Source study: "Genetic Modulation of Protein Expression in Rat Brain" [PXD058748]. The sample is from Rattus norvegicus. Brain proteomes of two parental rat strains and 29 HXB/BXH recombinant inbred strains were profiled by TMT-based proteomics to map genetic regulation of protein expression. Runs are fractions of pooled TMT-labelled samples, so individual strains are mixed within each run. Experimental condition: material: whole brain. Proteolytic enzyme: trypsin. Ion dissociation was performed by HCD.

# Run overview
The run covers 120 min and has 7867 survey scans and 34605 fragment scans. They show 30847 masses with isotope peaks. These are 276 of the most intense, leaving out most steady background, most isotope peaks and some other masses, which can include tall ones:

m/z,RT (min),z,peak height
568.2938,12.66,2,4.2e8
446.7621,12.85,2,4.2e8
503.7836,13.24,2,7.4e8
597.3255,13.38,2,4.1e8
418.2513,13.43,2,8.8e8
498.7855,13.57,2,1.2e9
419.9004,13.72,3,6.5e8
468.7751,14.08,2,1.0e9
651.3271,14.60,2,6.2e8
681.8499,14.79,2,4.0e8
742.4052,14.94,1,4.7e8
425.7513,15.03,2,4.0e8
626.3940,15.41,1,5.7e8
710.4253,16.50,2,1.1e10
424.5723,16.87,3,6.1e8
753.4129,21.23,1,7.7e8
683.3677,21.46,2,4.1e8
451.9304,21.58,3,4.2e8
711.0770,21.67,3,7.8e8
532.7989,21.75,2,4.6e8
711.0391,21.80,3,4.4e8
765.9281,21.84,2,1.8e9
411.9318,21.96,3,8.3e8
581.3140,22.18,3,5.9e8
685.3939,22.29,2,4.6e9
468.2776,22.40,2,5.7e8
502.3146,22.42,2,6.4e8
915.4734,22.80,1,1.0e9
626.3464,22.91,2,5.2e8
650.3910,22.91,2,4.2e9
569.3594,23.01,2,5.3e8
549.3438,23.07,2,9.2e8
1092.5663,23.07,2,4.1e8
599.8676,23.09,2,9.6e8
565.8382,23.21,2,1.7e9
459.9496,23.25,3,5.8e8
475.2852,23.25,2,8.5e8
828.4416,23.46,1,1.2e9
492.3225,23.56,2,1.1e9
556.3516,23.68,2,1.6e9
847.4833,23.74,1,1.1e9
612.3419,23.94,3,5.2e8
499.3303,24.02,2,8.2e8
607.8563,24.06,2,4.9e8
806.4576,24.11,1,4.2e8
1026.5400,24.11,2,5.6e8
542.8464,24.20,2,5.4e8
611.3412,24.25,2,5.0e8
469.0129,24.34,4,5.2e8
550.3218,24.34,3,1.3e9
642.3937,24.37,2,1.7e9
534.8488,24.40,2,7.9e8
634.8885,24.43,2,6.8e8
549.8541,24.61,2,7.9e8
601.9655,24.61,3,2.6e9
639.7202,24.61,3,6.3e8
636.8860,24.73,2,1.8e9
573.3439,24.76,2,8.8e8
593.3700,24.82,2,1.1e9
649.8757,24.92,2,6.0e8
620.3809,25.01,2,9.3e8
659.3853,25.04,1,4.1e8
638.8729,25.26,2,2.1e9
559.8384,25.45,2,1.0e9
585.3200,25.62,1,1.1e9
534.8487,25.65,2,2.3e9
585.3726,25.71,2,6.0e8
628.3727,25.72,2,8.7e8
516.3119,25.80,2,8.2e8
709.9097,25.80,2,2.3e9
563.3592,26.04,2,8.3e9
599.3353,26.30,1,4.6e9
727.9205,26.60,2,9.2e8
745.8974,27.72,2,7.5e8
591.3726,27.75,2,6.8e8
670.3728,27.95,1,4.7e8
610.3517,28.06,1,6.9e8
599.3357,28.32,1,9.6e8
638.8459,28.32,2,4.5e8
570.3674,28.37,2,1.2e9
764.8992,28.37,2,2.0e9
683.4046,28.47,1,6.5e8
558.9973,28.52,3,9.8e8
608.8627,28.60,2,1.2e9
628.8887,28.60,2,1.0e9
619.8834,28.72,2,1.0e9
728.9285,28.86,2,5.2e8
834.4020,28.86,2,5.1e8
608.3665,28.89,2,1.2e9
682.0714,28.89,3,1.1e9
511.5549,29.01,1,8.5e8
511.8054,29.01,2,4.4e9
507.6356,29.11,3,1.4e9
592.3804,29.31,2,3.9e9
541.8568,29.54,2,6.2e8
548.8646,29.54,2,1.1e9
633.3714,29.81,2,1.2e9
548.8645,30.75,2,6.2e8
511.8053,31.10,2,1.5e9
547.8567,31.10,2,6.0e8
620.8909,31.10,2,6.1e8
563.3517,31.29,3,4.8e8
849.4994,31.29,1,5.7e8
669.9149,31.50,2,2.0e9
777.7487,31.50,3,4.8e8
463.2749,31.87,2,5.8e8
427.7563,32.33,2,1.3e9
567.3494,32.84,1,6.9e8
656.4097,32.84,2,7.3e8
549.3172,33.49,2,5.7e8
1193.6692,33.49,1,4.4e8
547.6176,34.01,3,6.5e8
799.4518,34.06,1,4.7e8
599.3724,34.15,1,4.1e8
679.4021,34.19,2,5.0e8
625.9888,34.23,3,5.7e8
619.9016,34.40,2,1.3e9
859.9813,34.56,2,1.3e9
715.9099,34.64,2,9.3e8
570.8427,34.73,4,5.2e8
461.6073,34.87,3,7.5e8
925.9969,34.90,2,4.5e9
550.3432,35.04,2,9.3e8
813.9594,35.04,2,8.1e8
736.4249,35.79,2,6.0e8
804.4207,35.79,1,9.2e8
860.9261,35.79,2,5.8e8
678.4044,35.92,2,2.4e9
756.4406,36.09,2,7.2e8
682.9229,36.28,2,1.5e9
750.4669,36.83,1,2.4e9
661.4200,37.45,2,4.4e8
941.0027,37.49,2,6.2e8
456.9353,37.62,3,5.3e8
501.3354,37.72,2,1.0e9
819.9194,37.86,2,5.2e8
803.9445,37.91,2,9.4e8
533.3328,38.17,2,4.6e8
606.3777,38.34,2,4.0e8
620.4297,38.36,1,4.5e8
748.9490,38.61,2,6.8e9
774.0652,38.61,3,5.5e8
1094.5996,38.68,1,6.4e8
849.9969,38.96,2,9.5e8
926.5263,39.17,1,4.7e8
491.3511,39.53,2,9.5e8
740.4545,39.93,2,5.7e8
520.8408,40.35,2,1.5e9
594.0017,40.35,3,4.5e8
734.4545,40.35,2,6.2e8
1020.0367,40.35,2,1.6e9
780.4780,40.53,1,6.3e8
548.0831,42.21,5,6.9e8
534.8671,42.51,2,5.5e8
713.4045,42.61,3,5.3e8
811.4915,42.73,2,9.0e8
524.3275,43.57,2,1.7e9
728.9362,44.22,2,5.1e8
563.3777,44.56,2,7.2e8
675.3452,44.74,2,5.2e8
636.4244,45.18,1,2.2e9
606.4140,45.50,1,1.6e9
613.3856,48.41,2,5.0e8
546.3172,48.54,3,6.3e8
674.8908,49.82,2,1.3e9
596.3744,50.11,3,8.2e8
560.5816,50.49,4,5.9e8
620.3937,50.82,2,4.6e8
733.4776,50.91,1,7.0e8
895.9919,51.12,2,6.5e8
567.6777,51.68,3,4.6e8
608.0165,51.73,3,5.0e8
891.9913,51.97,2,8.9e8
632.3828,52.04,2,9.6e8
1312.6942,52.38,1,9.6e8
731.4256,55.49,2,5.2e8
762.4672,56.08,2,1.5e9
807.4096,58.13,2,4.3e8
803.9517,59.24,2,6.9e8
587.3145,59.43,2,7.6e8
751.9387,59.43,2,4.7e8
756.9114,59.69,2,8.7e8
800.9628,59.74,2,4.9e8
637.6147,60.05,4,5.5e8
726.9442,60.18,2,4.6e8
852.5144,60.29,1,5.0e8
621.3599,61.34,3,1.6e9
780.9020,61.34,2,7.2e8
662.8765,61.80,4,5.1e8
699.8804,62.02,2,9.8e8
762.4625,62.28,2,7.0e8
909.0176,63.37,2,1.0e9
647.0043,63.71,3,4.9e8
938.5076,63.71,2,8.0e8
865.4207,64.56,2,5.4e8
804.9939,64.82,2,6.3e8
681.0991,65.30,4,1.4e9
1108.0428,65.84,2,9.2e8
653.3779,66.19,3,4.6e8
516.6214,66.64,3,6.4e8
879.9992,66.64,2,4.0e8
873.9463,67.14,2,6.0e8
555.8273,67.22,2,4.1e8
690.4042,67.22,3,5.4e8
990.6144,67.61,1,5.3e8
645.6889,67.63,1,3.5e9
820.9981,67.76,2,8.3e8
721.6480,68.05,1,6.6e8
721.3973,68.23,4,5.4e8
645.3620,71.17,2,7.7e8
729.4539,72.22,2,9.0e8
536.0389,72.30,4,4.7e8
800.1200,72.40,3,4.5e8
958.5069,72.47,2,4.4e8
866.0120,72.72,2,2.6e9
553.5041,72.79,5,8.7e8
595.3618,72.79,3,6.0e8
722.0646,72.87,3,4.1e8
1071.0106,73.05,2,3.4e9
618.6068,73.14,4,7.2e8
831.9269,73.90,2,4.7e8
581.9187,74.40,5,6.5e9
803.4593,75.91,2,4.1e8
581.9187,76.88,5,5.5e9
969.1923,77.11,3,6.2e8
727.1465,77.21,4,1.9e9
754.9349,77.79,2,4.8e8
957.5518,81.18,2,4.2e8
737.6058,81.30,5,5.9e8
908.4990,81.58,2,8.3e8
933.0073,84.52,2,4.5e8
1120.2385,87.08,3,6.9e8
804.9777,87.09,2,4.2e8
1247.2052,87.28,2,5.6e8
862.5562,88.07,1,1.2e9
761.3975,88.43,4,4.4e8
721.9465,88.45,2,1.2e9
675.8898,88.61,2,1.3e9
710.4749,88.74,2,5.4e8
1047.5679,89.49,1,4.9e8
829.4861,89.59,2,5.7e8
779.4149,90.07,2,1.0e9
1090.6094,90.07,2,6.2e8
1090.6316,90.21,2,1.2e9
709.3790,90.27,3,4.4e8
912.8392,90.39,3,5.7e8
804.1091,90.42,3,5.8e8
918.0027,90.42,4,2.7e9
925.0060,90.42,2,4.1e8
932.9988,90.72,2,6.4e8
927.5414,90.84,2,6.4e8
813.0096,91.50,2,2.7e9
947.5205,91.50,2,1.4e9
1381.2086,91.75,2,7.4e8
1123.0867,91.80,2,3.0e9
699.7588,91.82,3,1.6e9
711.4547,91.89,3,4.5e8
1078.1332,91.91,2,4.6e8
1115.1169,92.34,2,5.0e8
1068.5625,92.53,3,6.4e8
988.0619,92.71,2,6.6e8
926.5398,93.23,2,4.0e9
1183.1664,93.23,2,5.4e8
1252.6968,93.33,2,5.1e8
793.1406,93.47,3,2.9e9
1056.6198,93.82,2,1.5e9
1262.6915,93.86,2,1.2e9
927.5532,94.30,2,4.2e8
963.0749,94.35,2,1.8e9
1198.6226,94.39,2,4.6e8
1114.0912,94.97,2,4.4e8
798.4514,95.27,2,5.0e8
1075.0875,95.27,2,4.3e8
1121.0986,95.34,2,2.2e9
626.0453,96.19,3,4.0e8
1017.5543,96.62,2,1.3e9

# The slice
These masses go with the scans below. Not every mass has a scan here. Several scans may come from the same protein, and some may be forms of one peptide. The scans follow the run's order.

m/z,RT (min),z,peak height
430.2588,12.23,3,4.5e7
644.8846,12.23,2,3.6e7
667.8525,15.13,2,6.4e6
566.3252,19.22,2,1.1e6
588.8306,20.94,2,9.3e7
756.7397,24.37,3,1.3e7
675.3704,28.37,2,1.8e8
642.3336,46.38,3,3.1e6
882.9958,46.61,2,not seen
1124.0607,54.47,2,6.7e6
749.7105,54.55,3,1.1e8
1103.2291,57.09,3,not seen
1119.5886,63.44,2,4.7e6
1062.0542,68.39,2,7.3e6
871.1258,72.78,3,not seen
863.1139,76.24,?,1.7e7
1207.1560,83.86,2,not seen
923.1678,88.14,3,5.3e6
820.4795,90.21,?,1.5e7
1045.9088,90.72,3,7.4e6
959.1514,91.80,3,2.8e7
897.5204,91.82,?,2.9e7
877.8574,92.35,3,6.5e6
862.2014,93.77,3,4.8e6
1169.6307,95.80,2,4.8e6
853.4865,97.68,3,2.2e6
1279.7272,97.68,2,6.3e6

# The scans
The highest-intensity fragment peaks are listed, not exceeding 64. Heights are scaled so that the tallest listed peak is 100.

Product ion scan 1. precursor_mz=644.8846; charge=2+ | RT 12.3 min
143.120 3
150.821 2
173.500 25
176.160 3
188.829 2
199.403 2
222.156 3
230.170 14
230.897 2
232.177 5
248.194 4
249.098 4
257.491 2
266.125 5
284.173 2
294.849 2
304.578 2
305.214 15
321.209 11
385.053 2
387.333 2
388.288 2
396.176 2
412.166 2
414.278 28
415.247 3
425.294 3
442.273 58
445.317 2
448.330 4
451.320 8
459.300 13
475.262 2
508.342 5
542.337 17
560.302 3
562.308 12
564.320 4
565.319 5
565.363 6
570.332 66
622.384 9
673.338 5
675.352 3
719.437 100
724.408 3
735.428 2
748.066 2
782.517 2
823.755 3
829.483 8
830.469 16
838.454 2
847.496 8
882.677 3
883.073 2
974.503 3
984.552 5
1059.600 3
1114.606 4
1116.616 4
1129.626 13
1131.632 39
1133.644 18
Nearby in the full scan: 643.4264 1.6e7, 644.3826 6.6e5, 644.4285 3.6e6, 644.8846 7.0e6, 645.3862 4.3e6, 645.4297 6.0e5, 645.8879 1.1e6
Sequences that fit:
1) [TMTpro]-HQPGGGK[TMTpro]	99%
From: Microtubule-associated protein tau (Mapt, P19332)
Annotation: {"y1": 451.320, "y2": 508.342, "y3": 565.363, "y4": 622.384, "y5": 719.437, "y6": 847.496, "b1": 442.273, "b2": 570.332, "b4": 724.408, "b6": 838.454, "y6-NH3": 830.469, "a1": 414.278, "a2": 542.337, "intact tag": 305.214}

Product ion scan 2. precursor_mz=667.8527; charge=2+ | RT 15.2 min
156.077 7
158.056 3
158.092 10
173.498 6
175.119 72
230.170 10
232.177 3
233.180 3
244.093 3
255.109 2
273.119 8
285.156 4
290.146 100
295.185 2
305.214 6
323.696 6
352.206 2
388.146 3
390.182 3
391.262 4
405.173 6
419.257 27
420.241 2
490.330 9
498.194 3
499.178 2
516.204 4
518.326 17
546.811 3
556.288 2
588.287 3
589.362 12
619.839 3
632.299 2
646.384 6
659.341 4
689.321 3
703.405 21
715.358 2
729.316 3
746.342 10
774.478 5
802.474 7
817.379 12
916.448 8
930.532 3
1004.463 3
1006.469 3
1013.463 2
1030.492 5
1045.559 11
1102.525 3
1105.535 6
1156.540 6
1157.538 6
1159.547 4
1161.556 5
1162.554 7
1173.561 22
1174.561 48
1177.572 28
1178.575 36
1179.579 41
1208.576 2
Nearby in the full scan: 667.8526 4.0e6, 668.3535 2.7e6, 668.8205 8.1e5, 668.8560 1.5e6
Sequences that fit:
1) [TMTpro]-NVAGGVQDDR	99%
From: Mitochondrial Rho GTPase 2 (Rhot2, Q7TSA0)
Annotation: {"y1": 175.119, "y2": 290.146, "y3": 405.173, "y5": 632.299, "y6": 689.321, "y7": 746.342, "y8": 817.379, "y9": 916.448, "b1": 419.257, "b2": 518.326, "b3": 589.362, "b4": 646.384, "b5": 703.405, "b6": 802.474, "b7": 930.532, "b8": 1045.559, "y1-NH3": 158.092, "y2-NH3": 273.119, "y3-NH3": 388.146, "y4-NH3": 516.204, "y7-NH3": 729.316, "a1": 391.262, "a2": 490.330, "a6": 774.478, "precursor-NH3^2": 659.341, "int QD": 244.093, "int GVQ": 285.156, "intact tag": 305.214}

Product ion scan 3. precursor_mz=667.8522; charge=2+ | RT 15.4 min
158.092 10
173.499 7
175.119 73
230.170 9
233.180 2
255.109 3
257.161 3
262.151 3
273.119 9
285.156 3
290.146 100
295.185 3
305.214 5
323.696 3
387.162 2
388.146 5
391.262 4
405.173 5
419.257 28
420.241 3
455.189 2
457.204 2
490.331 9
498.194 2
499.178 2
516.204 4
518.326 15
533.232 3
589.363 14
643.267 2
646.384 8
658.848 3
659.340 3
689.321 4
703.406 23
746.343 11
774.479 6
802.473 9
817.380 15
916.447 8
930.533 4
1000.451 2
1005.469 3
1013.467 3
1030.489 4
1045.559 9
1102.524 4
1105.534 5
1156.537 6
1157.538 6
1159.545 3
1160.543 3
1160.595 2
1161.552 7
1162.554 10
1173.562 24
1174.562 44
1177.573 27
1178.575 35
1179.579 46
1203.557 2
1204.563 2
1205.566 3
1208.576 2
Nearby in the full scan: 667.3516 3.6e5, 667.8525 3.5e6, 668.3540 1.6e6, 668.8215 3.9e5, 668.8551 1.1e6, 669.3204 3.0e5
The same precursor as scan 2 and at about the same time. The peaks in common include scan 2's b8, y1, y2, y3, y6, y7, y8 and y9.
Sequences that fit:
1) [TMTpro]-NVAGGVQDDR	99%
From: Mitochondrial Rho GTPase 2 (Rhot2, Q7TSA0)
Annotation: {"y1": 175.119, "y2": 290.146, "y3": 405.173, "y4": 533.232, "y6": 689.321, "y7": 746.343, "y8": 817.380, "y9": 916.447, "b1": 419.257, "b2": 518.326, "b3": 589.363, "b4": 646.384, "b5": 703.406, "b6": 802.473, "b7": 930.533, "b8": 1045.559, "b9": 1160.595, "y1-NH3": 158.092, "y2-NH3": 273.119, "y3-H2O": 387.162, "y3-NH3": 388.146, "y4-NH3": 516.204, "a1": 391.262, "a2": 490.331, "a6": 774.479, "precursor-H2O^2": 658.848, "precursor-NH3^2": 659.340, "int GVQ": 285.156, "intact tag": 305.214}

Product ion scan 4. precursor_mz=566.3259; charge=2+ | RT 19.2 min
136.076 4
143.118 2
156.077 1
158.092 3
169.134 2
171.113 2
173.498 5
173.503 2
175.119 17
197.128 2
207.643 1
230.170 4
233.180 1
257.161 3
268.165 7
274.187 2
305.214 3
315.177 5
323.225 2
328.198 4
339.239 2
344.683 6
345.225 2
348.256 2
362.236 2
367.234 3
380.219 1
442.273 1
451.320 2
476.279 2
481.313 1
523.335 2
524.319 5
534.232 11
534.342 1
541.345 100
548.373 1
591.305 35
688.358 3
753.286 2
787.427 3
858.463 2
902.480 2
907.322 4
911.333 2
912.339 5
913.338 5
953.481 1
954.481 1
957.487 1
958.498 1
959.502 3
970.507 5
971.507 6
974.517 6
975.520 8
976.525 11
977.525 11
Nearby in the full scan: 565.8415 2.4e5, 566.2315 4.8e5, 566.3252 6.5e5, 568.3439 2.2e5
Sequences that fit:
1) [TMTpro]-GNDPVAVR	99%
From: Protocadherin 17 (Predicted) (Pcdh17, A6HU20)
Annotation: {"y1": 175.119, "y2": 274.187, "y3": 345.225, "y5": 541.345, "b1": 362.236, "b2": 476.279, "b3": 591.305, "b4": 688.358, "b5": 787.427, "b6": 858.463, "y1-NH3": 158.092, "y2-NH3": 257.161, "y3-NH3": 328.198, "y5-NH3": 524.319, "int VA-CO": 143.118, "int PV-CO": 169.134, "int VA": 171.113, "int PV": 197.128, "int PVA": 268.165, "int PVAV": 367.234, "intact tag": 305.214}

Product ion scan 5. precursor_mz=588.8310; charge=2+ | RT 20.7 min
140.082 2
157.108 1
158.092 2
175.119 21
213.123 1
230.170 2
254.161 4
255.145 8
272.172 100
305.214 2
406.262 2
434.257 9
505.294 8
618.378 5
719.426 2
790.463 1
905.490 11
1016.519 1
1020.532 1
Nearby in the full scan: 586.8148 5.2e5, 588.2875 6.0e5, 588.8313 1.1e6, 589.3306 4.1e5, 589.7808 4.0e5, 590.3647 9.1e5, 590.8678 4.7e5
Sequences that fit:
1) [TMTpro]-EAITADPR	99%
From: RAS protein activator like 1 (Rasal1, D3ZHY9)
Annotation: {"y1": 175.119, "y2": 272.172, "b1": 434.257, "b2": 505.294, "b3": 618.378, "b4": 719.426, "b5": 790.463, "b6": 905.490, "y1-H2O": 157.108, "y1-NH3": 158.092, "y2-H2O": 254.161, "y2-NH3": 255.145, "a1": 406.262, "intact tag": 305.214}

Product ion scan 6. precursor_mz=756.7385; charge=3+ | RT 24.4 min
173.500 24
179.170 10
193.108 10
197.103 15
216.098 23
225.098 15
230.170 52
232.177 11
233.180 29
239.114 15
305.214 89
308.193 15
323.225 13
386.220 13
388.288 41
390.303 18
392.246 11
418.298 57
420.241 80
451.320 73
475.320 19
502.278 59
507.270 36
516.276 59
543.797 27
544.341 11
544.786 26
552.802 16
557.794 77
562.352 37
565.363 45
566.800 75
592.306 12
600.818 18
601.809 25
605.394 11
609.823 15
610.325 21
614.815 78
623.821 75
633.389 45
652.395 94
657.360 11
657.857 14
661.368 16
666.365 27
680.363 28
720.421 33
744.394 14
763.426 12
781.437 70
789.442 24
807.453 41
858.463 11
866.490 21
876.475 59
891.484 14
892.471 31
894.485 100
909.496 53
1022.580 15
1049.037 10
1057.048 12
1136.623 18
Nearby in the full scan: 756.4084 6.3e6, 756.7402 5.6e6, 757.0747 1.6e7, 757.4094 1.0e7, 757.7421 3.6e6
Sequences that fit:
1) [TMTpro]-LGSASSSHTNIQESNK[TMTpro]	99%
From: Calcium/calmodulin-dependent protein kinase type IV (Camk4, P13234)
Annotation: {"y1": 451.320, "y2": 565.363, "y3": 652.395, "y4": 781.437, "y5": 909.496, "y6": 1022.580, "y7": 1136.623, "b1": 418.298, "b2": 475.320, "b3": 562.352, "b4": 633.389, "b5": 720.421, "b6": 807.453, "b7": 894.485, "b8^2": 516.276, "b9^2": 566.800, "b10^2": 623.821, "b11^2": 680.363, "b12^2": 744.394, "y4-H2O": 763.426, "y5-H2O": 891.484, "y5-NH3": 892.471, "b3-H2O": 544.341, "b6-H2O": 789.442, "b7-H2O": 876.475, "b8-H2O^2": 507.270, "b9-H2O^2": 557.794, "b10-H2O^2": 614.815, "a1": 390.303, "a4": 605.394, "a7": 866.490, "int SH-CO": 197.103, "int TN": 216.098, "int SH": 225.098, "int HT": 239.114, "intact tag": 305.214}

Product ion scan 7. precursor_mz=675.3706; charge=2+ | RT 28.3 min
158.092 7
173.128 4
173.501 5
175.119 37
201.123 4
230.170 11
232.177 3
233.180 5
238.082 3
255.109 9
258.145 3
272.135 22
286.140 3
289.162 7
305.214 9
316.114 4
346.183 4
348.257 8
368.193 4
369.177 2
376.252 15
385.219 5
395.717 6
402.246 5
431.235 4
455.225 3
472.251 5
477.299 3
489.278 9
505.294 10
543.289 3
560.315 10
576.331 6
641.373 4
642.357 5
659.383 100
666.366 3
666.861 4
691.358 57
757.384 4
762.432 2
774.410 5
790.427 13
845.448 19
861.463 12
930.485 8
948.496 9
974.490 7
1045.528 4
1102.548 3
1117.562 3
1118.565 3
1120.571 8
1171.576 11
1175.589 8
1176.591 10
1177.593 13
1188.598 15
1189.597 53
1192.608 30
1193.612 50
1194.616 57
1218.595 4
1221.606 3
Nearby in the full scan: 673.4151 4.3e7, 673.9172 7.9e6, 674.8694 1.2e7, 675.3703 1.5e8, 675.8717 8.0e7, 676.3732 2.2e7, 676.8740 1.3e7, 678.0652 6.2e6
Sequences that fit:
1) [TMTpro]-AEADVASLNR	99%
From: Tropomyosin beta chain (Tpm2, P58775) (or a close relative)
Annotation: {"y1": 175.119, "y2": 289.162, "y3": 402.246, "y4": 489.278, "y5": 560.315, "y6": 659.383, "y7": 774.410, "y8": 845.448, "y9": 974.490, "b1": 376.252, "b2": 505.294, "b3": 576.331, "b4": 691.358, "b5": 790.427, "b6": 861.463, "b7": 948.496, "y1-NH3": 158.092, "y2-NH3": 272.135, "y3-NH3": 385.219, "y4-NH3": 472.251, "y5-NH3": 543.289, "y6-H2O": 641.373, "y6-NH3": 642.357, "y7-NH3": 757.384, "b7-H2O": 930.485, "a1": 348.257, "a2": 477.299, "a5": 762.432, "precursor-H2O^2": 666.366, "precursor-NH3^2": 666.861, "int SL-CO": 173.128, "int SL": 201.123, "int VAS": 258.145, "int ADV": 286.140, "int EAD": 316.114, "intact tag": 305.214}

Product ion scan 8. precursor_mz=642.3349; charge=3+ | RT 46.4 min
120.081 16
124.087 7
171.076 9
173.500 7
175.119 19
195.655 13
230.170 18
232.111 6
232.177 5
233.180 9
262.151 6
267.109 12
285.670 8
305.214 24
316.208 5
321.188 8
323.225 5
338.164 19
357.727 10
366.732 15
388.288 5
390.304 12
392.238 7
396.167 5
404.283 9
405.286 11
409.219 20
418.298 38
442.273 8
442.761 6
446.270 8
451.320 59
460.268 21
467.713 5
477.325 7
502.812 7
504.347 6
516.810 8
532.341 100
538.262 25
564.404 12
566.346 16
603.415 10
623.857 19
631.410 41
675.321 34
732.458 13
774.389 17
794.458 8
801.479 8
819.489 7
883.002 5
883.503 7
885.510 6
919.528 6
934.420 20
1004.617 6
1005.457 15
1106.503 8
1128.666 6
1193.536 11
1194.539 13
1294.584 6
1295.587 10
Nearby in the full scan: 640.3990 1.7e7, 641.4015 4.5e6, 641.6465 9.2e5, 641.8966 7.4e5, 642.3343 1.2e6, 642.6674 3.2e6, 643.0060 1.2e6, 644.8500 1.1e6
Sequences that fit:
1) [TMTpro]-INVTSTAC[Carbamidomethyl]VHEFSR	99%
From: RAB11-binding protein RELCH (Relch, A0A8I5ZRA1)
Annotation: {"y1": 175.119, "y2": 262.151, "y3": 409.219, "y4": 538.262, "y5": 675.321, "y5^2": 338.164, "y6": 774.389, "y7": 934.420, "y7^2": 467.713, "y8": 1005.457, "y9": 1106.503, "y10": 1193.536, "y11": 1294.584, "b1": 418.298, "b2": 532.341, "b3": 631.410, "b4": 732.458, "b5": 819.489, "b5-H2O": 801.479, "a1": 390.304, "a2": 504.347, "a3": 603.415, "int HE": 267.109, "immonium F": 120.081, "intact tag": 305.214, "y10 13C": 1194.539}

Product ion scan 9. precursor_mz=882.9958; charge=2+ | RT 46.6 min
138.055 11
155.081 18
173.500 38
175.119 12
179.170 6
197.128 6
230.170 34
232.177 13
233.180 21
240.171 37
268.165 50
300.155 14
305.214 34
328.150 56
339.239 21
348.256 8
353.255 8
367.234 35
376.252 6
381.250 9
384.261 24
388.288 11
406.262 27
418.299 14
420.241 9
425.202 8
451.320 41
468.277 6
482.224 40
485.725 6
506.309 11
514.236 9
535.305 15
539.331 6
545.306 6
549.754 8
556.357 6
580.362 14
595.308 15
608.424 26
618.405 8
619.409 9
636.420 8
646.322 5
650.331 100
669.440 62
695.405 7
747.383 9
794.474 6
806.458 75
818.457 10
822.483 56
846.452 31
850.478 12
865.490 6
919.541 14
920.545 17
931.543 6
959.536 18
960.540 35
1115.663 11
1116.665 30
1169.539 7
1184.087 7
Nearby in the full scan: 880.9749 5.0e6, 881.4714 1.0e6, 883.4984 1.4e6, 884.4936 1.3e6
Sequences that fit:
1) [TMTpro]-TEDPVLPEEK[TMTpro]	99%
From: Telomere length regulation protein TEL2 homolog (Telo2, D3ZQ30)
Annotation: {"y1": 451.320, "y2": 580.362, "y4": 806.458, "y5": 919.541, "y7": 1115.663, "b1": 406.262, "b2": 535.305, "b3": 650.331, "b4": 747.383, "b5": 846.452, "b6": 959.536, "a5": 818.457, "a6": 931.543, "intact tag": 305.214}

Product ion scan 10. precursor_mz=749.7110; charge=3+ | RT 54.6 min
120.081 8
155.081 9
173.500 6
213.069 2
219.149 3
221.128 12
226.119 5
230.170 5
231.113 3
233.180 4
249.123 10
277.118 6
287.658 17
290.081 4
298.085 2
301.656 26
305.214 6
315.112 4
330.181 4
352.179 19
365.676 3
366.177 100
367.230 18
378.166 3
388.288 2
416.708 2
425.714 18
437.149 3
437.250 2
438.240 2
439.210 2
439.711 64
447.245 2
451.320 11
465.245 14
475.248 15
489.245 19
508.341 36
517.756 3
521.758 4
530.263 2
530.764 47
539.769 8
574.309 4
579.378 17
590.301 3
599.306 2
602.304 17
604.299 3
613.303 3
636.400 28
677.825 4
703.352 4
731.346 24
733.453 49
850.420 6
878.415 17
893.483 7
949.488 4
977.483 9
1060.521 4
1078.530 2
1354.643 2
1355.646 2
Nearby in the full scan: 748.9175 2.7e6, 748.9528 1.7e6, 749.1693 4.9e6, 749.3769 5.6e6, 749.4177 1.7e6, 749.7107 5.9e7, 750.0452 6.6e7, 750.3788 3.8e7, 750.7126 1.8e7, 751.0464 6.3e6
Sequences that fit:
1) [TMTpro]-C[Carbamidomethyl]HEFVTFEC[Carbamidomethyl]PGAGK[TMTpro]	99%
From: Protein kinase C gamma type (Prkcg, P63319)
Annotation: {"y1": 451.320, "y2": 508.341, "y3": 579.378, "y4": 636.400, "y5": 733.453, "y5^2": 367.230, "y6": 893.483, "y6^2": 447.245, "b1": 465.245, "b2": 602.304, "b2^2": 301.656, "b3": 731.346, "b3^2": 366.177, "b4": 878.415, "b4^2": 439.711, "b5": 977.483, "b5^2": 489.245, "b6": 1078.530, "b6^2": 539.769, "b7^2": 613.303, "b8": 1354.643, "b8^2": 677.825, "b6-H2O": 1060.521, "b6-H2O^2": 530.764, "b7-H2O^2": 604.299, "a1": 437.250, "a2": 574.309, "a3": 703.352, "a4": 850.420, "a5": 949.488, "int PG": 155.081, "int TF-CO": 221.128, "int PGA": 226.119, "int TF-H2O": 231.113, "int TF": 249.123, "int EF": 277.118, "int EC[Carbamidomethyl]": 290.081, "int C[Carbamidomethyl]PG": 315.112, "int TFE": 378.166, "int FEC[Carbamidomethyl]": 437.149, "immonium F": 120.081, "intact tag": 305.214, "b8 13C": 1355.646}

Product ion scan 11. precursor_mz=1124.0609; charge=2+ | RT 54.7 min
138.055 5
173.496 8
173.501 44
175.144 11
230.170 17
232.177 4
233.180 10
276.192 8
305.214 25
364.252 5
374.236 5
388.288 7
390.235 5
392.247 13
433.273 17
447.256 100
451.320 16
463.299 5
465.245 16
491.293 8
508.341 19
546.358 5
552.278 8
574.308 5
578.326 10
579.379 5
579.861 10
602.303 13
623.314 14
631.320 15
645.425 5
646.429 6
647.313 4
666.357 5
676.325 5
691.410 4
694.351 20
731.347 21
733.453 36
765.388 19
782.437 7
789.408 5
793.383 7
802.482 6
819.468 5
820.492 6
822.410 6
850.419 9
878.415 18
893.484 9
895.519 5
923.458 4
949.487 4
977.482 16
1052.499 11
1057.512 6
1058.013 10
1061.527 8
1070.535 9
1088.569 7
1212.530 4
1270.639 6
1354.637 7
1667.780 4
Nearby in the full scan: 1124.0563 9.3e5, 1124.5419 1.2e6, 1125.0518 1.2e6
The same neutral mass as scan 10, at another charge and at about the same time. Recurring here: that scan's b4, b5, b8, y1, y2, y3, y5 and y6.
Sequences that fit:
1) [TMTpro]-C[Carbamidomethyl]HEFVTFEC[Carbamidomethyl]PGAGK[TMTpro]	99%
From: Protein kinase C gamma type (Prkcg, P63319)
Annotation: {"y1": 451.320, "y2": 508.341, "y3": 579.379, "y5": 733.453, "y6": 893.484, "y9": 1270.639, "b1": 465.245, "b2": 602.303, "b3": 731.347, "b4": 878.415, "b5": 977.482, "b8": 1354.637, "a2": 574.308, "a4": 850.419, "a5": 949.487, "intact tag": 305.214}

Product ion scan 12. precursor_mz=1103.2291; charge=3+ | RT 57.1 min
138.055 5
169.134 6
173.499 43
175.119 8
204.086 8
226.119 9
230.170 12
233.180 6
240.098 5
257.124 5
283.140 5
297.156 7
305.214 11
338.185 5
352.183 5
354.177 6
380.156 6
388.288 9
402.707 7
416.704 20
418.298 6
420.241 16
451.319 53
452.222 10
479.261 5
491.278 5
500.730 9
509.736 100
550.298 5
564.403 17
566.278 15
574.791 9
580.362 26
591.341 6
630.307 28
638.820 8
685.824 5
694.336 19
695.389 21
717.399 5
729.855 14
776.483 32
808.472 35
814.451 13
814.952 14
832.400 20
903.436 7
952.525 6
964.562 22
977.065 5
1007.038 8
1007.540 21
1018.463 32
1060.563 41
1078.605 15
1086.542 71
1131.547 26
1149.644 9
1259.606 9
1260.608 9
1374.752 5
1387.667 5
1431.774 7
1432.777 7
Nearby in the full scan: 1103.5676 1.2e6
Sequences that fit:
1) [TMTpro]-DAM[Oxidation]EEADLQQASAPVGPQANGVLDEK[TMTpro]	90%
From: Autophagy related 2B (Atg2b, F1MAF8)
Annotation: {"y1": 451.319, "y2": 580.362, "y3": 695.389, "y4": 808.472, "y6": 964.562, "y7": 1078.605, "y8": 1149.644, "y10": 1374.752, "y11": 1431.774, "y13^2": 814.451, "b1": 420.241, "b2": 491.278, "b5-CH4SO": 832.400, "b6-CH4SO": 903.436, "b7-CH4SO": 1018.463, "b8-CH4SO": 1131.547, "b9-CH4SO": 1259.606, "b10-CH4SO": 1387.667, "int GPQ": 283.140, "int PQA": 297.156, "int GPQA": 354.177, "int PVGPQ": 479.261, "int PVGPQA": 550.298, "intact tag": 305.214, "y13^2 13C": 814.952, "b9-CH4SO 13C": 1260.608, "y11 13C": 1432.777}

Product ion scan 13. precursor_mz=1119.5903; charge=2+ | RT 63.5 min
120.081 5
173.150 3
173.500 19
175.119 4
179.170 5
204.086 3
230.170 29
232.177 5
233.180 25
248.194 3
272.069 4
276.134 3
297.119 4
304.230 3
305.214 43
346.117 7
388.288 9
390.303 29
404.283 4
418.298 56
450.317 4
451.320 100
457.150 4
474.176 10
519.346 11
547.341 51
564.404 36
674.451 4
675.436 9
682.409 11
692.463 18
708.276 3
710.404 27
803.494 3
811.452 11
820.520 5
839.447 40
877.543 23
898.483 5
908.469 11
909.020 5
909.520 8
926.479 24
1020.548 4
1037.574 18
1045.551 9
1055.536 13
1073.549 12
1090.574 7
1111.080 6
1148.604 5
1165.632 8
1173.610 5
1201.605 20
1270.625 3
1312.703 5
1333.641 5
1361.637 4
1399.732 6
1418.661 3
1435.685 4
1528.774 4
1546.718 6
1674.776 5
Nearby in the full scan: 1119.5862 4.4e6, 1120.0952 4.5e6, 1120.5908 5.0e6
Sequences that fit:
1) [TMTpro]-LEYESFQC[Carbamidomethyl]GQQIK[TMTpro]	99%
From: Protein GOLM2 (Golm2, D3ZW58)
Annotation: {"y1": 451.320, "y2": 564.404, "y3": 692.463, "y4": 820.520, "y5": 877.543, "y6": 1037.574, "y7": 1165.632, "y8": 1312.703, "y9": 1399.732, "y10": 1528.774, "b1": 418.298, "b2": 547.341, "b3": 710.404, "b4": 839.447, "b5": 926.479, "b6": 1073.549, "b7": 1201.605, "b8": 1361.637, "b9": 1418.661, "b10": 1546.718, "b11": 1674.776, "y3-H2O": 674.451, "y3-NH3": 675.436, "y4-NH3": 803.494, "y6-NH3": 1020.548, "y7-NH3": 1148.604, "b5-H2O": 908.469, "b6-H2O": 1055.536, "a1": 390.303, "a2": 519.346, "a3": 682.409, "a4": 811.452, "a5": 898.483, "a6": 1045.551, "a7": 1173.610, "a8": 1333.641, "precursor-NH3^2": 1111.080, "int FQ": 276.134, "int QC[Carbamidomethyl]G": 346.117, "int QC[Carbamidomethyl]GQ": 474.176, "immonium F": 120.081, "intact tag": 305.214}

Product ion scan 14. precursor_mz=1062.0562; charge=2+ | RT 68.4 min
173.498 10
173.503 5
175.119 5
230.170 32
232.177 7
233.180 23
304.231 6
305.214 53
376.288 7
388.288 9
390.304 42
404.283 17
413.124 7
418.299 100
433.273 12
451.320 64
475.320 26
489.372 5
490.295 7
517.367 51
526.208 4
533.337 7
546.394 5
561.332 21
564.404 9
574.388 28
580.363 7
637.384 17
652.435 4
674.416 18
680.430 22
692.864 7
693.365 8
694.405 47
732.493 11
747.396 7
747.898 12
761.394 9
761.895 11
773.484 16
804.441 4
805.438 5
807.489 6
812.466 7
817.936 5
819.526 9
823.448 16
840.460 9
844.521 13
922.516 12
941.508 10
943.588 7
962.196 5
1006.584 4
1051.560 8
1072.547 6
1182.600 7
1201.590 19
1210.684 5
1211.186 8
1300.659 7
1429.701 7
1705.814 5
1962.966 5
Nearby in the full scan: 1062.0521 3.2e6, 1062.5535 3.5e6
Sequences that fit:
1) [TMTpro]-IVYC[Carbamidomethyl]TMEVEGGEK[TMTpro]	99%
From: Calcium-dependent secretion activator 1 (Cadps, Q62717)
Annotation: {"y1": 451.320, "y2": 580.363, "y3": 637.384, "y4": 694.405, "y5": 823.448, "y6": 922.516, "y7": 1051.560, "y8": 1182.600, "y12": 1705.814, "b1": 418.299, "b2": 517.367, "b3": 680.430, "b4": 840.460, "b5": 941.508, "b6": 1072.547, "b7": 1201.590, "b8": 1300.659, "b9": 1429.701, "y5-H2O": 805.438, "a1": 390.304, "a2": 489.372, "a3": 652.435, "a4": 812.466, "intact tag": 305.214}

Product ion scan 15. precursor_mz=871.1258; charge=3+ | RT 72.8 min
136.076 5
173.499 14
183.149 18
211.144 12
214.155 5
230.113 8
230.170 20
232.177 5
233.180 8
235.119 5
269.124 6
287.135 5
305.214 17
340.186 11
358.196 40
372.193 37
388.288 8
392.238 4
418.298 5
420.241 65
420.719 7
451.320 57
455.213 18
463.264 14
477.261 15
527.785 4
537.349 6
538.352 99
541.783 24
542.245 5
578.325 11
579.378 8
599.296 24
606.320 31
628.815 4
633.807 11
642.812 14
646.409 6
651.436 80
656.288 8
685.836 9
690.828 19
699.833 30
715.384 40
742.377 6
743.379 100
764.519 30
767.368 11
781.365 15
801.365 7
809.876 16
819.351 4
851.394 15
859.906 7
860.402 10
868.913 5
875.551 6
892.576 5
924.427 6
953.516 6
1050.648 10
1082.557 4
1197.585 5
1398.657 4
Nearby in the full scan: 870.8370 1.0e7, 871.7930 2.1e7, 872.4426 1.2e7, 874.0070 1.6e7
Sequences that fit:
1) [TMTpro]-DWHPLEDSNYGTQIISK[TMTpro]	99%
From: Tuftelin-interacting protein 11 (Tfip11, Q5U2Y6)
Annotation: {"y1": 451.320, "y2": 538.352, "y3": 651.436, "y4": 764.519, "y5": 892.576, "y7": 1050.648, "b1": 420.241, "b2": 606.320, "b3": 743.379, "b3^2": 372.193, "b4^2": 420.719, "b5": 953.516, "b5^2": 477.261, "b6": 1082.557, "b6^2": 541.783, "b7": 1197.585, "b7^2": 599.296, "b8^2": 642.812, "b9": 1398.657, "b9^2": 699.833, "b10^2": 781.365, "b11^2": 809.876, "b12^2": 860.402, "b13^2": 924.427, "y5-NH3": 875.551, "b8-H2O^2": 633.807, "b9-H2O^2": 690.828, "b11-NH3^2": 801.365, "b12-H2O^2": 851.394, "a2": 578.325, "a3": 715.384, "int PL-CO": 183.149, "int PL": 211.144, "int TQ": 230.113, "int HP": 235.119, "int GTQ-H2O": 269.124, "int GTQ": 287.135, "int PLE": 340.186, "int PLED": 455.213, "int PLEDS": 542.245, "int PLEDSN": 656.288, "immonium Y": 136.076, "intact tag": 305.214}

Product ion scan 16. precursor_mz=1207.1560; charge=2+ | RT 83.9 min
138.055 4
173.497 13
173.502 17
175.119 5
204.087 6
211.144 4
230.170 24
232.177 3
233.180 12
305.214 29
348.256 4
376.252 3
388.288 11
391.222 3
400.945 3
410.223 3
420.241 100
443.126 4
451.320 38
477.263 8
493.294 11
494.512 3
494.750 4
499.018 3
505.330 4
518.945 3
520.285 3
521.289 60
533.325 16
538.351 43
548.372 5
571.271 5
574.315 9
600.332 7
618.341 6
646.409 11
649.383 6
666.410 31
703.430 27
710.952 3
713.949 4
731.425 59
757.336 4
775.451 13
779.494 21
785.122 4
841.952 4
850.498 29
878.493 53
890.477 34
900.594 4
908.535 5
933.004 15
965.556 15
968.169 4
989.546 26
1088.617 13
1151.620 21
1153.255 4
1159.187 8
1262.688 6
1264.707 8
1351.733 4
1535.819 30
Sequences that fit:
1) [TMTpro]-DTPLFPSSLGEGEIQSK[TMTpro]	99%
From: GTPase activating Rap/RanGAP domain-like 3 (Garnl3, A0A8I5ZUD1)
Annotation: {"y1": 451.320, "y2": 538.351, "y3": 666.410, "y4": 779.494, "y5": 908.535, "y6": 965.556, "y8": 1151.620, "y9": 1264.707, "y10": 1351.733, "y12": 1535.819, "y13^2": 841.952, "b1": 420.241, "b2": 521.289, "b3": 618.341, "b4": 731.425, "b5": 878.493, "b9": 1262.688, "y3-NH3": 649.383, "b3-H2O": 600.332, "a2": 493.294, "a4": 703.430, "a5": 850.498, "int PL": 211.144, "int PSSLGE": 571.271, "intact tag": 305.214}

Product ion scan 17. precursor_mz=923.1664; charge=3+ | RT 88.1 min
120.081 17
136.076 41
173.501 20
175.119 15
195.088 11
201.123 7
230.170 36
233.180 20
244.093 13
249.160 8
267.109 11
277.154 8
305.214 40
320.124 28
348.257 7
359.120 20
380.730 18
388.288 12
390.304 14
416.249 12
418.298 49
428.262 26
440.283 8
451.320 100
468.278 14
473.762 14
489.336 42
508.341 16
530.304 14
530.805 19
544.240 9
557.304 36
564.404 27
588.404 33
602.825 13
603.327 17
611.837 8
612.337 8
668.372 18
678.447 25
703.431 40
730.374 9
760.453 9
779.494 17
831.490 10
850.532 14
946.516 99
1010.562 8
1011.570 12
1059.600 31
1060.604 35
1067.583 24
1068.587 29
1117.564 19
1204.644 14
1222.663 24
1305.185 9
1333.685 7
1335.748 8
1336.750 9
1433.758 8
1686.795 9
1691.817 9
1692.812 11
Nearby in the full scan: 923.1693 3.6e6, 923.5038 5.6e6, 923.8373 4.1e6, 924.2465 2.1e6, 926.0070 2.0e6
Sequences that fit:
1) [TMTpro]-LAVDGADIYIVEHGC[Carbamidomethyl]ATNIK[TMTpro]	99%
From: Bridge-like lipid transfer protein family member 1 (Bltp1, F1LVK0)
Annotation: {"y1": 451.320, "y2": 564.404, "y3": 678.447, "y4": 779.494, "y5": 850.532, "y6": 1010.562, "y7": 1067.583, "y8": 1204.644, "y8^2": 602.825, "y9": 1333.685, "b1": 418.298, "b2": 489.336, "b3": 588.404, "b4": 703.431, "b5": 760.453, "b6": 831.490, "b7": 946.516, "b8": 1059.600, "b9": 1222.663, "b10": 1335.748, "a1": 390.304, "int HG": 195.088, "int DGA": 244.093, "int IY-CO": 249.160, "int EH": 267.109, "int IY": 277.154, "int DGAD": 359.120, "immonium Y": 136.076, "intact tag": 305.214, "y8^2 13C": 603.327, "b8 13C": 1060.604, "y7 13C": 1068.587, "b10 13C": 1336.750}

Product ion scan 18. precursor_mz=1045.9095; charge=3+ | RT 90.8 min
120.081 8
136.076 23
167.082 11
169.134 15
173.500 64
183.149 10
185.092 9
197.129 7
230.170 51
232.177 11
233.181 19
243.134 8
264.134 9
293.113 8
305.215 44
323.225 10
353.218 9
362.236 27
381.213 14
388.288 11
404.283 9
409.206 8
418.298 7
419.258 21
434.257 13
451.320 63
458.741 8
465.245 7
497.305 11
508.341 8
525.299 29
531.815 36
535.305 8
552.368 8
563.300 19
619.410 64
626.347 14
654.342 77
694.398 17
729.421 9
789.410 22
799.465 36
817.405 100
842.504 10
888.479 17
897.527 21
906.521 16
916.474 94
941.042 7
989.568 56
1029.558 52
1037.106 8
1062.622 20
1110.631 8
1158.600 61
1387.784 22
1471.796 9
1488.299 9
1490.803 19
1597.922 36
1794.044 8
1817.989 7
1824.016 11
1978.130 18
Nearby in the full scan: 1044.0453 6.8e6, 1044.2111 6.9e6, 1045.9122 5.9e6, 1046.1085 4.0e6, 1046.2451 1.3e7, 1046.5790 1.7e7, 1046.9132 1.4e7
Sequences that fit:
1) [TMTpro]-GYEYVLEPSPVPLPLDRPQETK[TMTpro]	99%
From: RCC1 like (Rcc1l, A0ABK0M5M7)
Annotation: {"y1": 451.320, "y2": 552.368, "y5": 906.521, "y6": 1062.622, "y6^2": 531.815, "y9": 1387.784, "y9^2": 694.398, "y11": 1597.922, "y11^2": 799.465, "y13": 1794.044, "y13^2": 897.527, "y14^2": 941.042, "y15": 1978.130, "y15^2": 989.568, "y17^2": 1110.631, "b1": 362.236, "b2": 525.299, "b3": 654.342, "b4": 817.405, "b5": 916.474, "b6": 1029.558, "b7": 1158.600, "a2": 497.305, "a3": 626.347, "a4": 789.410, "a5": 888.479, "int PS-H2O": 167.082, "int PV-CO": 169.134, "int PS": 185.092, "int PV": 197.129, "int LE": 243.134, "int YE": 293.113, "int PSPV": 381.213, "immonium Y": 136.076, "intact tag": 305.215}

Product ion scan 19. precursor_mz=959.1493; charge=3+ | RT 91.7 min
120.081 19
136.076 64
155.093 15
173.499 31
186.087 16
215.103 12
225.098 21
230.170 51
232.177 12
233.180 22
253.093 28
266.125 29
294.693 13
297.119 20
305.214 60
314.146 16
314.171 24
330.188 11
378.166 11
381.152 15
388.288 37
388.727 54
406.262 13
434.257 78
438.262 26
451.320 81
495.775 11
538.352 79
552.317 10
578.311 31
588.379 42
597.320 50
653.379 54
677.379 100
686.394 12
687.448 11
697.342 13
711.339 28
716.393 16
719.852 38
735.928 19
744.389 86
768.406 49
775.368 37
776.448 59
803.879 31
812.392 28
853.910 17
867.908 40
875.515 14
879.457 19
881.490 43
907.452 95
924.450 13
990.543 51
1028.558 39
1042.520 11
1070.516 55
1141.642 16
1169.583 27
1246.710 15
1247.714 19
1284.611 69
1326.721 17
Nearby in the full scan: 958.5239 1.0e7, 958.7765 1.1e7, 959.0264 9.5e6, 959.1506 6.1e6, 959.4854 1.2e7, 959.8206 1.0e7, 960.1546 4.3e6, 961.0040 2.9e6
Sequences that fit:
1) [TMTpro]-EYFYYVDHQGQLFLDDSK[TMTpro]	99%
From: UPF0598 protein C8orf82 homolog (Q642A4)
Annotation: {"y1": 451.320, "y2": 538.352, "y3": 653.379, "y4": 768.406, "y5": 881.490, "y6": 1028.558, "y7": 1141.642, "y9": 1326.721, "b1": 434.257, "b2": 597.320, "b3": 744.389, "b4": 907.452, "b5": 1070.516, "b6": 1169.583, "b7": 1284.611, "b8^2": 711.339, "b9^2": 775.368, "b10^2": 803.879, "b11^2": 867.908, "b12^2": 924.450, "a1": 406.262, "a3": 716.393, "a4": 879.457, "a5": 1042.520, "int QG": 186.087, "int VD": 215.103, "int DH-CO": 225.098, "int DH": 253.093, "int HQ": 266.125, "int QGQ": 314.146, "int YVD": 378.166, "int DHQ": 381.152, "immonium F": 120.081, "immonium Y": 136.076, "intact tag": 305.214}

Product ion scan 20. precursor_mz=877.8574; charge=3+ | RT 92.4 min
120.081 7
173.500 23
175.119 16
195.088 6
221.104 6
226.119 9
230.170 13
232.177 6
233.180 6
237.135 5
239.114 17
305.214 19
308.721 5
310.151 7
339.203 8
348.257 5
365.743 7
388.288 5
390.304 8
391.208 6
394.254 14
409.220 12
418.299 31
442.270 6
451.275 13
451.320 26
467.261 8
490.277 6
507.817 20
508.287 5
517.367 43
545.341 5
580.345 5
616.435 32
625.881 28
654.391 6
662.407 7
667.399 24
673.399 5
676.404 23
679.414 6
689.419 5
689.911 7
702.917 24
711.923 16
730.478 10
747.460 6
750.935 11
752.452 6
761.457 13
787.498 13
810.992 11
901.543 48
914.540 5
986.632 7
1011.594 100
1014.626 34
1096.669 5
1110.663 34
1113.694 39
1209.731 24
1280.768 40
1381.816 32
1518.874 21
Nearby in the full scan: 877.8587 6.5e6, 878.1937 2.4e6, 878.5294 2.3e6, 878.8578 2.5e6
Sequences that fit:
1) [TMTpro]-LVVNGNLVHTAVVPQLQLVASR	99%
From: GTPase activating Rap/RanGAP domain-like 3 (Garnl3, A0A8I5ZUD1)
Annotation: {"y1": 175.119, "y5": 545.341, "y6": 673.399, "y8": 914.540, "y9": 1011.594, "y10": 1110.663, "y11": 1209.731, "y12": 1280.768, "y13": 1381.816, "y14": 1518.874, "b1": 418.299, "b2": 517.367, "b3": 616.435, "b4": 730.478, "b5": 787.498, "b6": 901.543, "b7": 1014.626, "b8": 1113.694, "b9^2": 625.881, "b10^2": 676.404, "b11^2": 711.923, "b12^2": 761.457, "b13^2": 810.992, "y14-H2O^2": 750.935, "b8-NH3": 1096.669, "b10-H2O^2": 667.399, "b11-H2O^2": 702.917, "b12-H2O^2": 752.452, "a1": 390.304, "a7": 986.632, "int HT-H2O": 221.104, "int PQ": 226.119, "int VH": 237.135, "int HT": 239.114, "int HTA": 310.151, "int PQL": 339.203, "int VHTA": 409.220, "int PQLQ": 467.261, "int PQLQL": 580.345, "int PQLQLV": 679.414, "intact tag": 305.214}

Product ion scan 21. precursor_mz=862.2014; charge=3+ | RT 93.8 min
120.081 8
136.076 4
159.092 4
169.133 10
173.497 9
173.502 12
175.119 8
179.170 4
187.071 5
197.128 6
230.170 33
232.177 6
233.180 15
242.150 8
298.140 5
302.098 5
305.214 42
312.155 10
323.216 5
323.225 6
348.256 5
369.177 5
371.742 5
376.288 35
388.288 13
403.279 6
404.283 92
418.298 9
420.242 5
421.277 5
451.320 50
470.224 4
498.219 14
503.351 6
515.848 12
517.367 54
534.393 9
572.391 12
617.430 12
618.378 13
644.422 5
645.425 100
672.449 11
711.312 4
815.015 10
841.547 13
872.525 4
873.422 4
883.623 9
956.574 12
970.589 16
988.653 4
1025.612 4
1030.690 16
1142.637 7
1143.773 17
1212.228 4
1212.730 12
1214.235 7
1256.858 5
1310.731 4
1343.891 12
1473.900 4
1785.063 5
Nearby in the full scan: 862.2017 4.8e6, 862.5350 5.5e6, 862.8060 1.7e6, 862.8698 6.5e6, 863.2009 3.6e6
Sequences that fit:
1) [TMTpro]-VLQPVDGEVSILFK[TMTpro]K[TMTpro]	99%
From: CD166 antigen (Alcam, O35112)
Annotation: {"y1": 451.320, "y2": 883.623, "y3": 1030.690, "y3^2": 515.848, "y4": 1143.773, "y4^2": 572.391, "y5": 1256.858, "y6": 1343.891, "y6^2": 672.449, "y9^2": 815.015, "y10^2": 872.525, "y12^2": 970.589, "b1": 404.283, "b2": 517.367, "b3": 645.425, "b5": 841.547, "b6": 956.574, "b8": 1142.637, "y13-H2O^2": 1025.612, "b10-H2O": 1310.731, "a1": 376.288, "a3": 617.430, "int PV-CO": 169.133, "int GE": 187.071, "int PV": 197.128, "int LQ": 242.150, "int DGE": 302.098, "int PVD": 312.155, "int PVDG": 369.177, "int PVDGE": 498.219, "immonium F": 120.081, "intact tag": 305.214}

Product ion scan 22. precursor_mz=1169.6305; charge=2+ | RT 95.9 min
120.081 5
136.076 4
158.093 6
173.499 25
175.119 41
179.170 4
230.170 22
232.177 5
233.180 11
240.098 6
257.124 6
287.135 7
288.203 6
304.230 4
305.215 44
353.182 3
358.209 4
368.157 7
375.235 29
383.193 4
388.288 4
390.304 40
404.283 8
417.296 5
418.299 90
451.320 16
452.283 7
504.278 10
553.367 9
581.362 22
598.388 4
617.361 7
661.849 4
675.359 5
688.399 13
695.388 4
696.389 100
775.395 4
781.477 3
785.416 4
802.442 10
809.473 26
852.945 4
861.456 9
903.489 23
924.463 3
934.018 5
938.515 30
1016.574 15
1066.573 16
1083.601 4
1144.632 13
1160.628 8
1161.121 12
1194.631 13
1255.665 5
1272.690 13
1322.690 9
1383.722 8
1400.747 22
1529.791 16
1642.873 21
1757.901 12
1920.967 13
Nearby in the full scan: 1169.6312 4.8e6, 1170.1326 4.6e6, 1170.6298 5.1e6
Sequences that fit:
1) [TMTpro]-LYDIEQQQITNALESIR	99%
From: Lambda-crystallin homolog (Cryl1, Q811X6)
Annotation: {"y1": 175.119, "y2": 288.203, "y3": 375.235, "y4": 504.278, "y5": 617.361, "y6": 688.399, "y7": 802.442, "y8": 903.489, "y9": 1016.574, "y10": 1144.632, "y11": 1272.690, "y12": 1400.747, "y13": 1529.791, "y14": 1642.873, "y15": 1757.901, "y16": 1920.967, "b1": 418.299, "b2": 581.362, "b3": 696.389, "b4": 809.473, "b5": 938.515, "b6": 1066.573, "b7": 1194.631, "b8": 1322.690, "y1-NH3": 158.093, "y3-NH3": 358.209, "y7-NH3": 785.416, "y11-NH3": 1255.665, "y12-NH3": 1383.722, "a1": 390.304, "a2": 553.367, "a4": 781.477, "precursor-H2O^2": 1160.628, "precursor-NH3^2": 1161.121, "int QQ": 257.124, "int TNA": 287.135, "immonium Y": 136.076, "intact tag": 305.215}

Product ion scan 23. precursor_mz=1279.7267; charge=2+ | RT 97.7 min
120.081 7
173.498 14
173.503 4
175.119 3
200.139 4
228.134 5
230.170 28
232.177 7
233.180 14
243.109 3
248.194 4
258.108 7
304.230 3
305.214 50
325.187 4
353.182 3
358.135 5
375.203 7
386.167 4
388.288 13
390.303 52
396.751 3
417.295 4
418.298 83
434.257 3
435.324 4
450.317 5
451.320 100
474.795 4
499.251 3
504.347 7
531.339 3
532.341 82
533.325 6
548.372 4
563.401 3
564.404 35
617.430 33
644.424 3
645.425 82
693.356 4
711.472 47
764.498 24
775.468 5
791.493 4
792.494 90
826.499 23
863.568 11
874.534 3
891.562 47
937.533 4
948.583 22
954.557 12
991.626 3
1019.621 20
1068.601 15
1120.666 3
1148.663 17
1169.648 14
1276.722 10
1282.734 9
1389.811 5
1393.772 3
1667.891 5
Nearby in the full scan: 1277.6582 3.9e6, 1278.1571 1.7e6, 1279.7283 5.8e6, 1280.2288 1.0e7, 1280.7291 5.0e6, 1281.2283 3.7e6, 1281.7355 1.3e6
Sequences that fit:
1) [TMTpro]-INLFVGAEQLTNQDFLK[TMTpro]	99%
From: Voltage-dependent calcium channel subunit alpha-2/delta-3 (Cacna2d3, Q8CFG5)
Annotation: {"y1": 451.320, "y2": 564.404, "y3": 711.472, "y4": 826.499, "y5": 954.557, "y6": 1068.601, "y7": 1169.648, "y8": 1282.734, "y12": 1667.891, "b1": 418.298, "b2": 532.341, "b3": 645.425, "b4": 792.494, "b5": 891.562, "b6": 948.583, "b7": 1019.621, "b8": 1148.663, "b9": 1276.722, "b10": 1389.811, "y5-NH3": 937.533, "y9-NH3": 1393.772, "b4-NH3": 775.468, "b5-NH3": 874.534, "a1": 390.303, "a2": 504.347, "a3": 617.430, "a4": 764.498, "a5": 863.568, "a7": 991.626, "a8": 1120.666, "int NL-CO": 200.139, "int NL": 228.134, "int NQ": 243.109, "int EQ": 258.108, "int NQD": 358.135, "int NLF": 375.203, "int GAEQ": 386.167, "immonium F": 120.081, "intact tag": 305.214}

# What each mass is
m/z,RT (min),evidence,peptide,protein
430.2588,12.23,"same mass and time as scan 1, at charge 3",[TMTpro]-HQPGGGK[TMTpro],Mapt
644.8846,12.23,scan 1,[TMTpro]-HQPGGGK[TMTpro],Mapt
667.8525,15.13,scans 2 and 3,[TMTpro]-NVAGGVQDDR,Rhot2
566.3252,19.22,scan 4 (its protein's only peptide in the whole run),[TMTpro]-GNDPVAVR,Pcdh17 (rests on one peptide)
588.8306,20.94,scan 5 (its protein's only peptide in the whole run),[TMTpro]-EAITADPR,Rasal1 (rests on one peptide)
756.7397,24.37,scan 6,[TMTpro]-LGSASSSHTNIQESNK[TMTpro],Camk4
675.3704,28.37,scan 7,[TMTpro]-AEADVASLNR,Tpm2 (or a close relative)
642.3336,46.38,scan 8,[TMTpro]-INVTSTAC[Carbamidomethyl]VHEFSR,Relch
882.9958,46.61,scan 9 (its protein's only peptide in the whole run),[TMTpro]-TEDPVLPEEK[TMTpro],Telo2 (rests on one peptide)
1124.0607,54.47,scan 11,[TMTpro]-C[Carbamidomethyl]HEFVTFEC[Carbamidomethyl]PGAGK[TMTpro],Prkcg
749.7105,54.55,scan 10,[TMTpro]-C[Carbamidomethyl]HEFVTFEC[Carbamidomethyl]PGAGK[TMTpro],Prkcg
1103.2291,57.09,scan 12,[TMTpro]-DAM[Oxidation]EEADLQQASAPVGPQANGVLDEK[TMTpro],Atg2b
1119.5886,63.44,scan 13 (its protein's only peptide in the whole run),[TMTpro]-LEYESFQC[Carbamidomethyl]GQQIK[TMTpro],Golm2 (rests on one peptide)
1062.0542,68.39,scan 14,[TMTpro]-IVYC[Carbamidomethyl]TMEVEGGEK[TMTpro],Cadps
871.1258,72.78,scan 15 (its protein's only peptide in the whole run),[TMTpro]-DWHPLEDSNYGTQIISK[TMTpro],Tfip11 (rests on one peptide)
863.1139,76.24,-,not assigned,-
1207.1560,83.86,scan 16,[TMTpro]-DTPLFPSSLGEGEIQSK[TMTpro],Garnl3
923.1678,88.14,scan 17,[TMTpro]-LAVDGADIYIVEHGC[Carbamidomethyl]ATNIK[TMTpro],Bltp1
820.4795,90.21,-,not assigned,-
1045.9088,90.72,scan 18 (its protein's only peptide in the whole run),[TMTpro]-GYEYVLEPSPVPLPLDRPQETK[TMTpro],Rcc1l (rests on one peptide)
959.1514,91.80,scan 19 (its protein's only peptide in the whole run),[TMTpro]-EYFYYVDHQGQLFLDDSK[TMTpro],UPF0598 protein C8orf82 homolog (Q642A4) (rests on one peptide)
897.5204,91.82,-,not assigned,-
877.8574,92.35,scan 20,[TMTpro]-LVVNGNLVHTAVVPQLQLVASR,Garnl3
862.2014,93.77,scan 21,[TMTpro]-VLQPVDGEVSILFK[TMTpro]K[TMTpro],Alcam
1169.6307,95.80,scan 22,[TMTpro]-LYDIEQQQITNALESIR,Cryl1
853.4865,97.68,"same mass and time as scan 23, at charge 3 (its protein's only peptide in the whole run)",[TMTpro]-INLFVGAEQLTNQDFLK[TMTpro],Cacna2d3 (rests on one peptide)
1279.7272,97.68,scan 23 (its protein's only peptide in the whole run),[TMTpro]-INLFVGAEQLTNQDFLK[TMTpro],Cacna2d3 (rests on one peptide)

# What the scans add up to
- Scans 16 and 20: 2 peptides of GTPase activating Rap/RanGAP domain-like 3 (Garnl3, A0A8I5ZUD1). These scans cover residues 877-898 and 934-950 of its 1116 residues.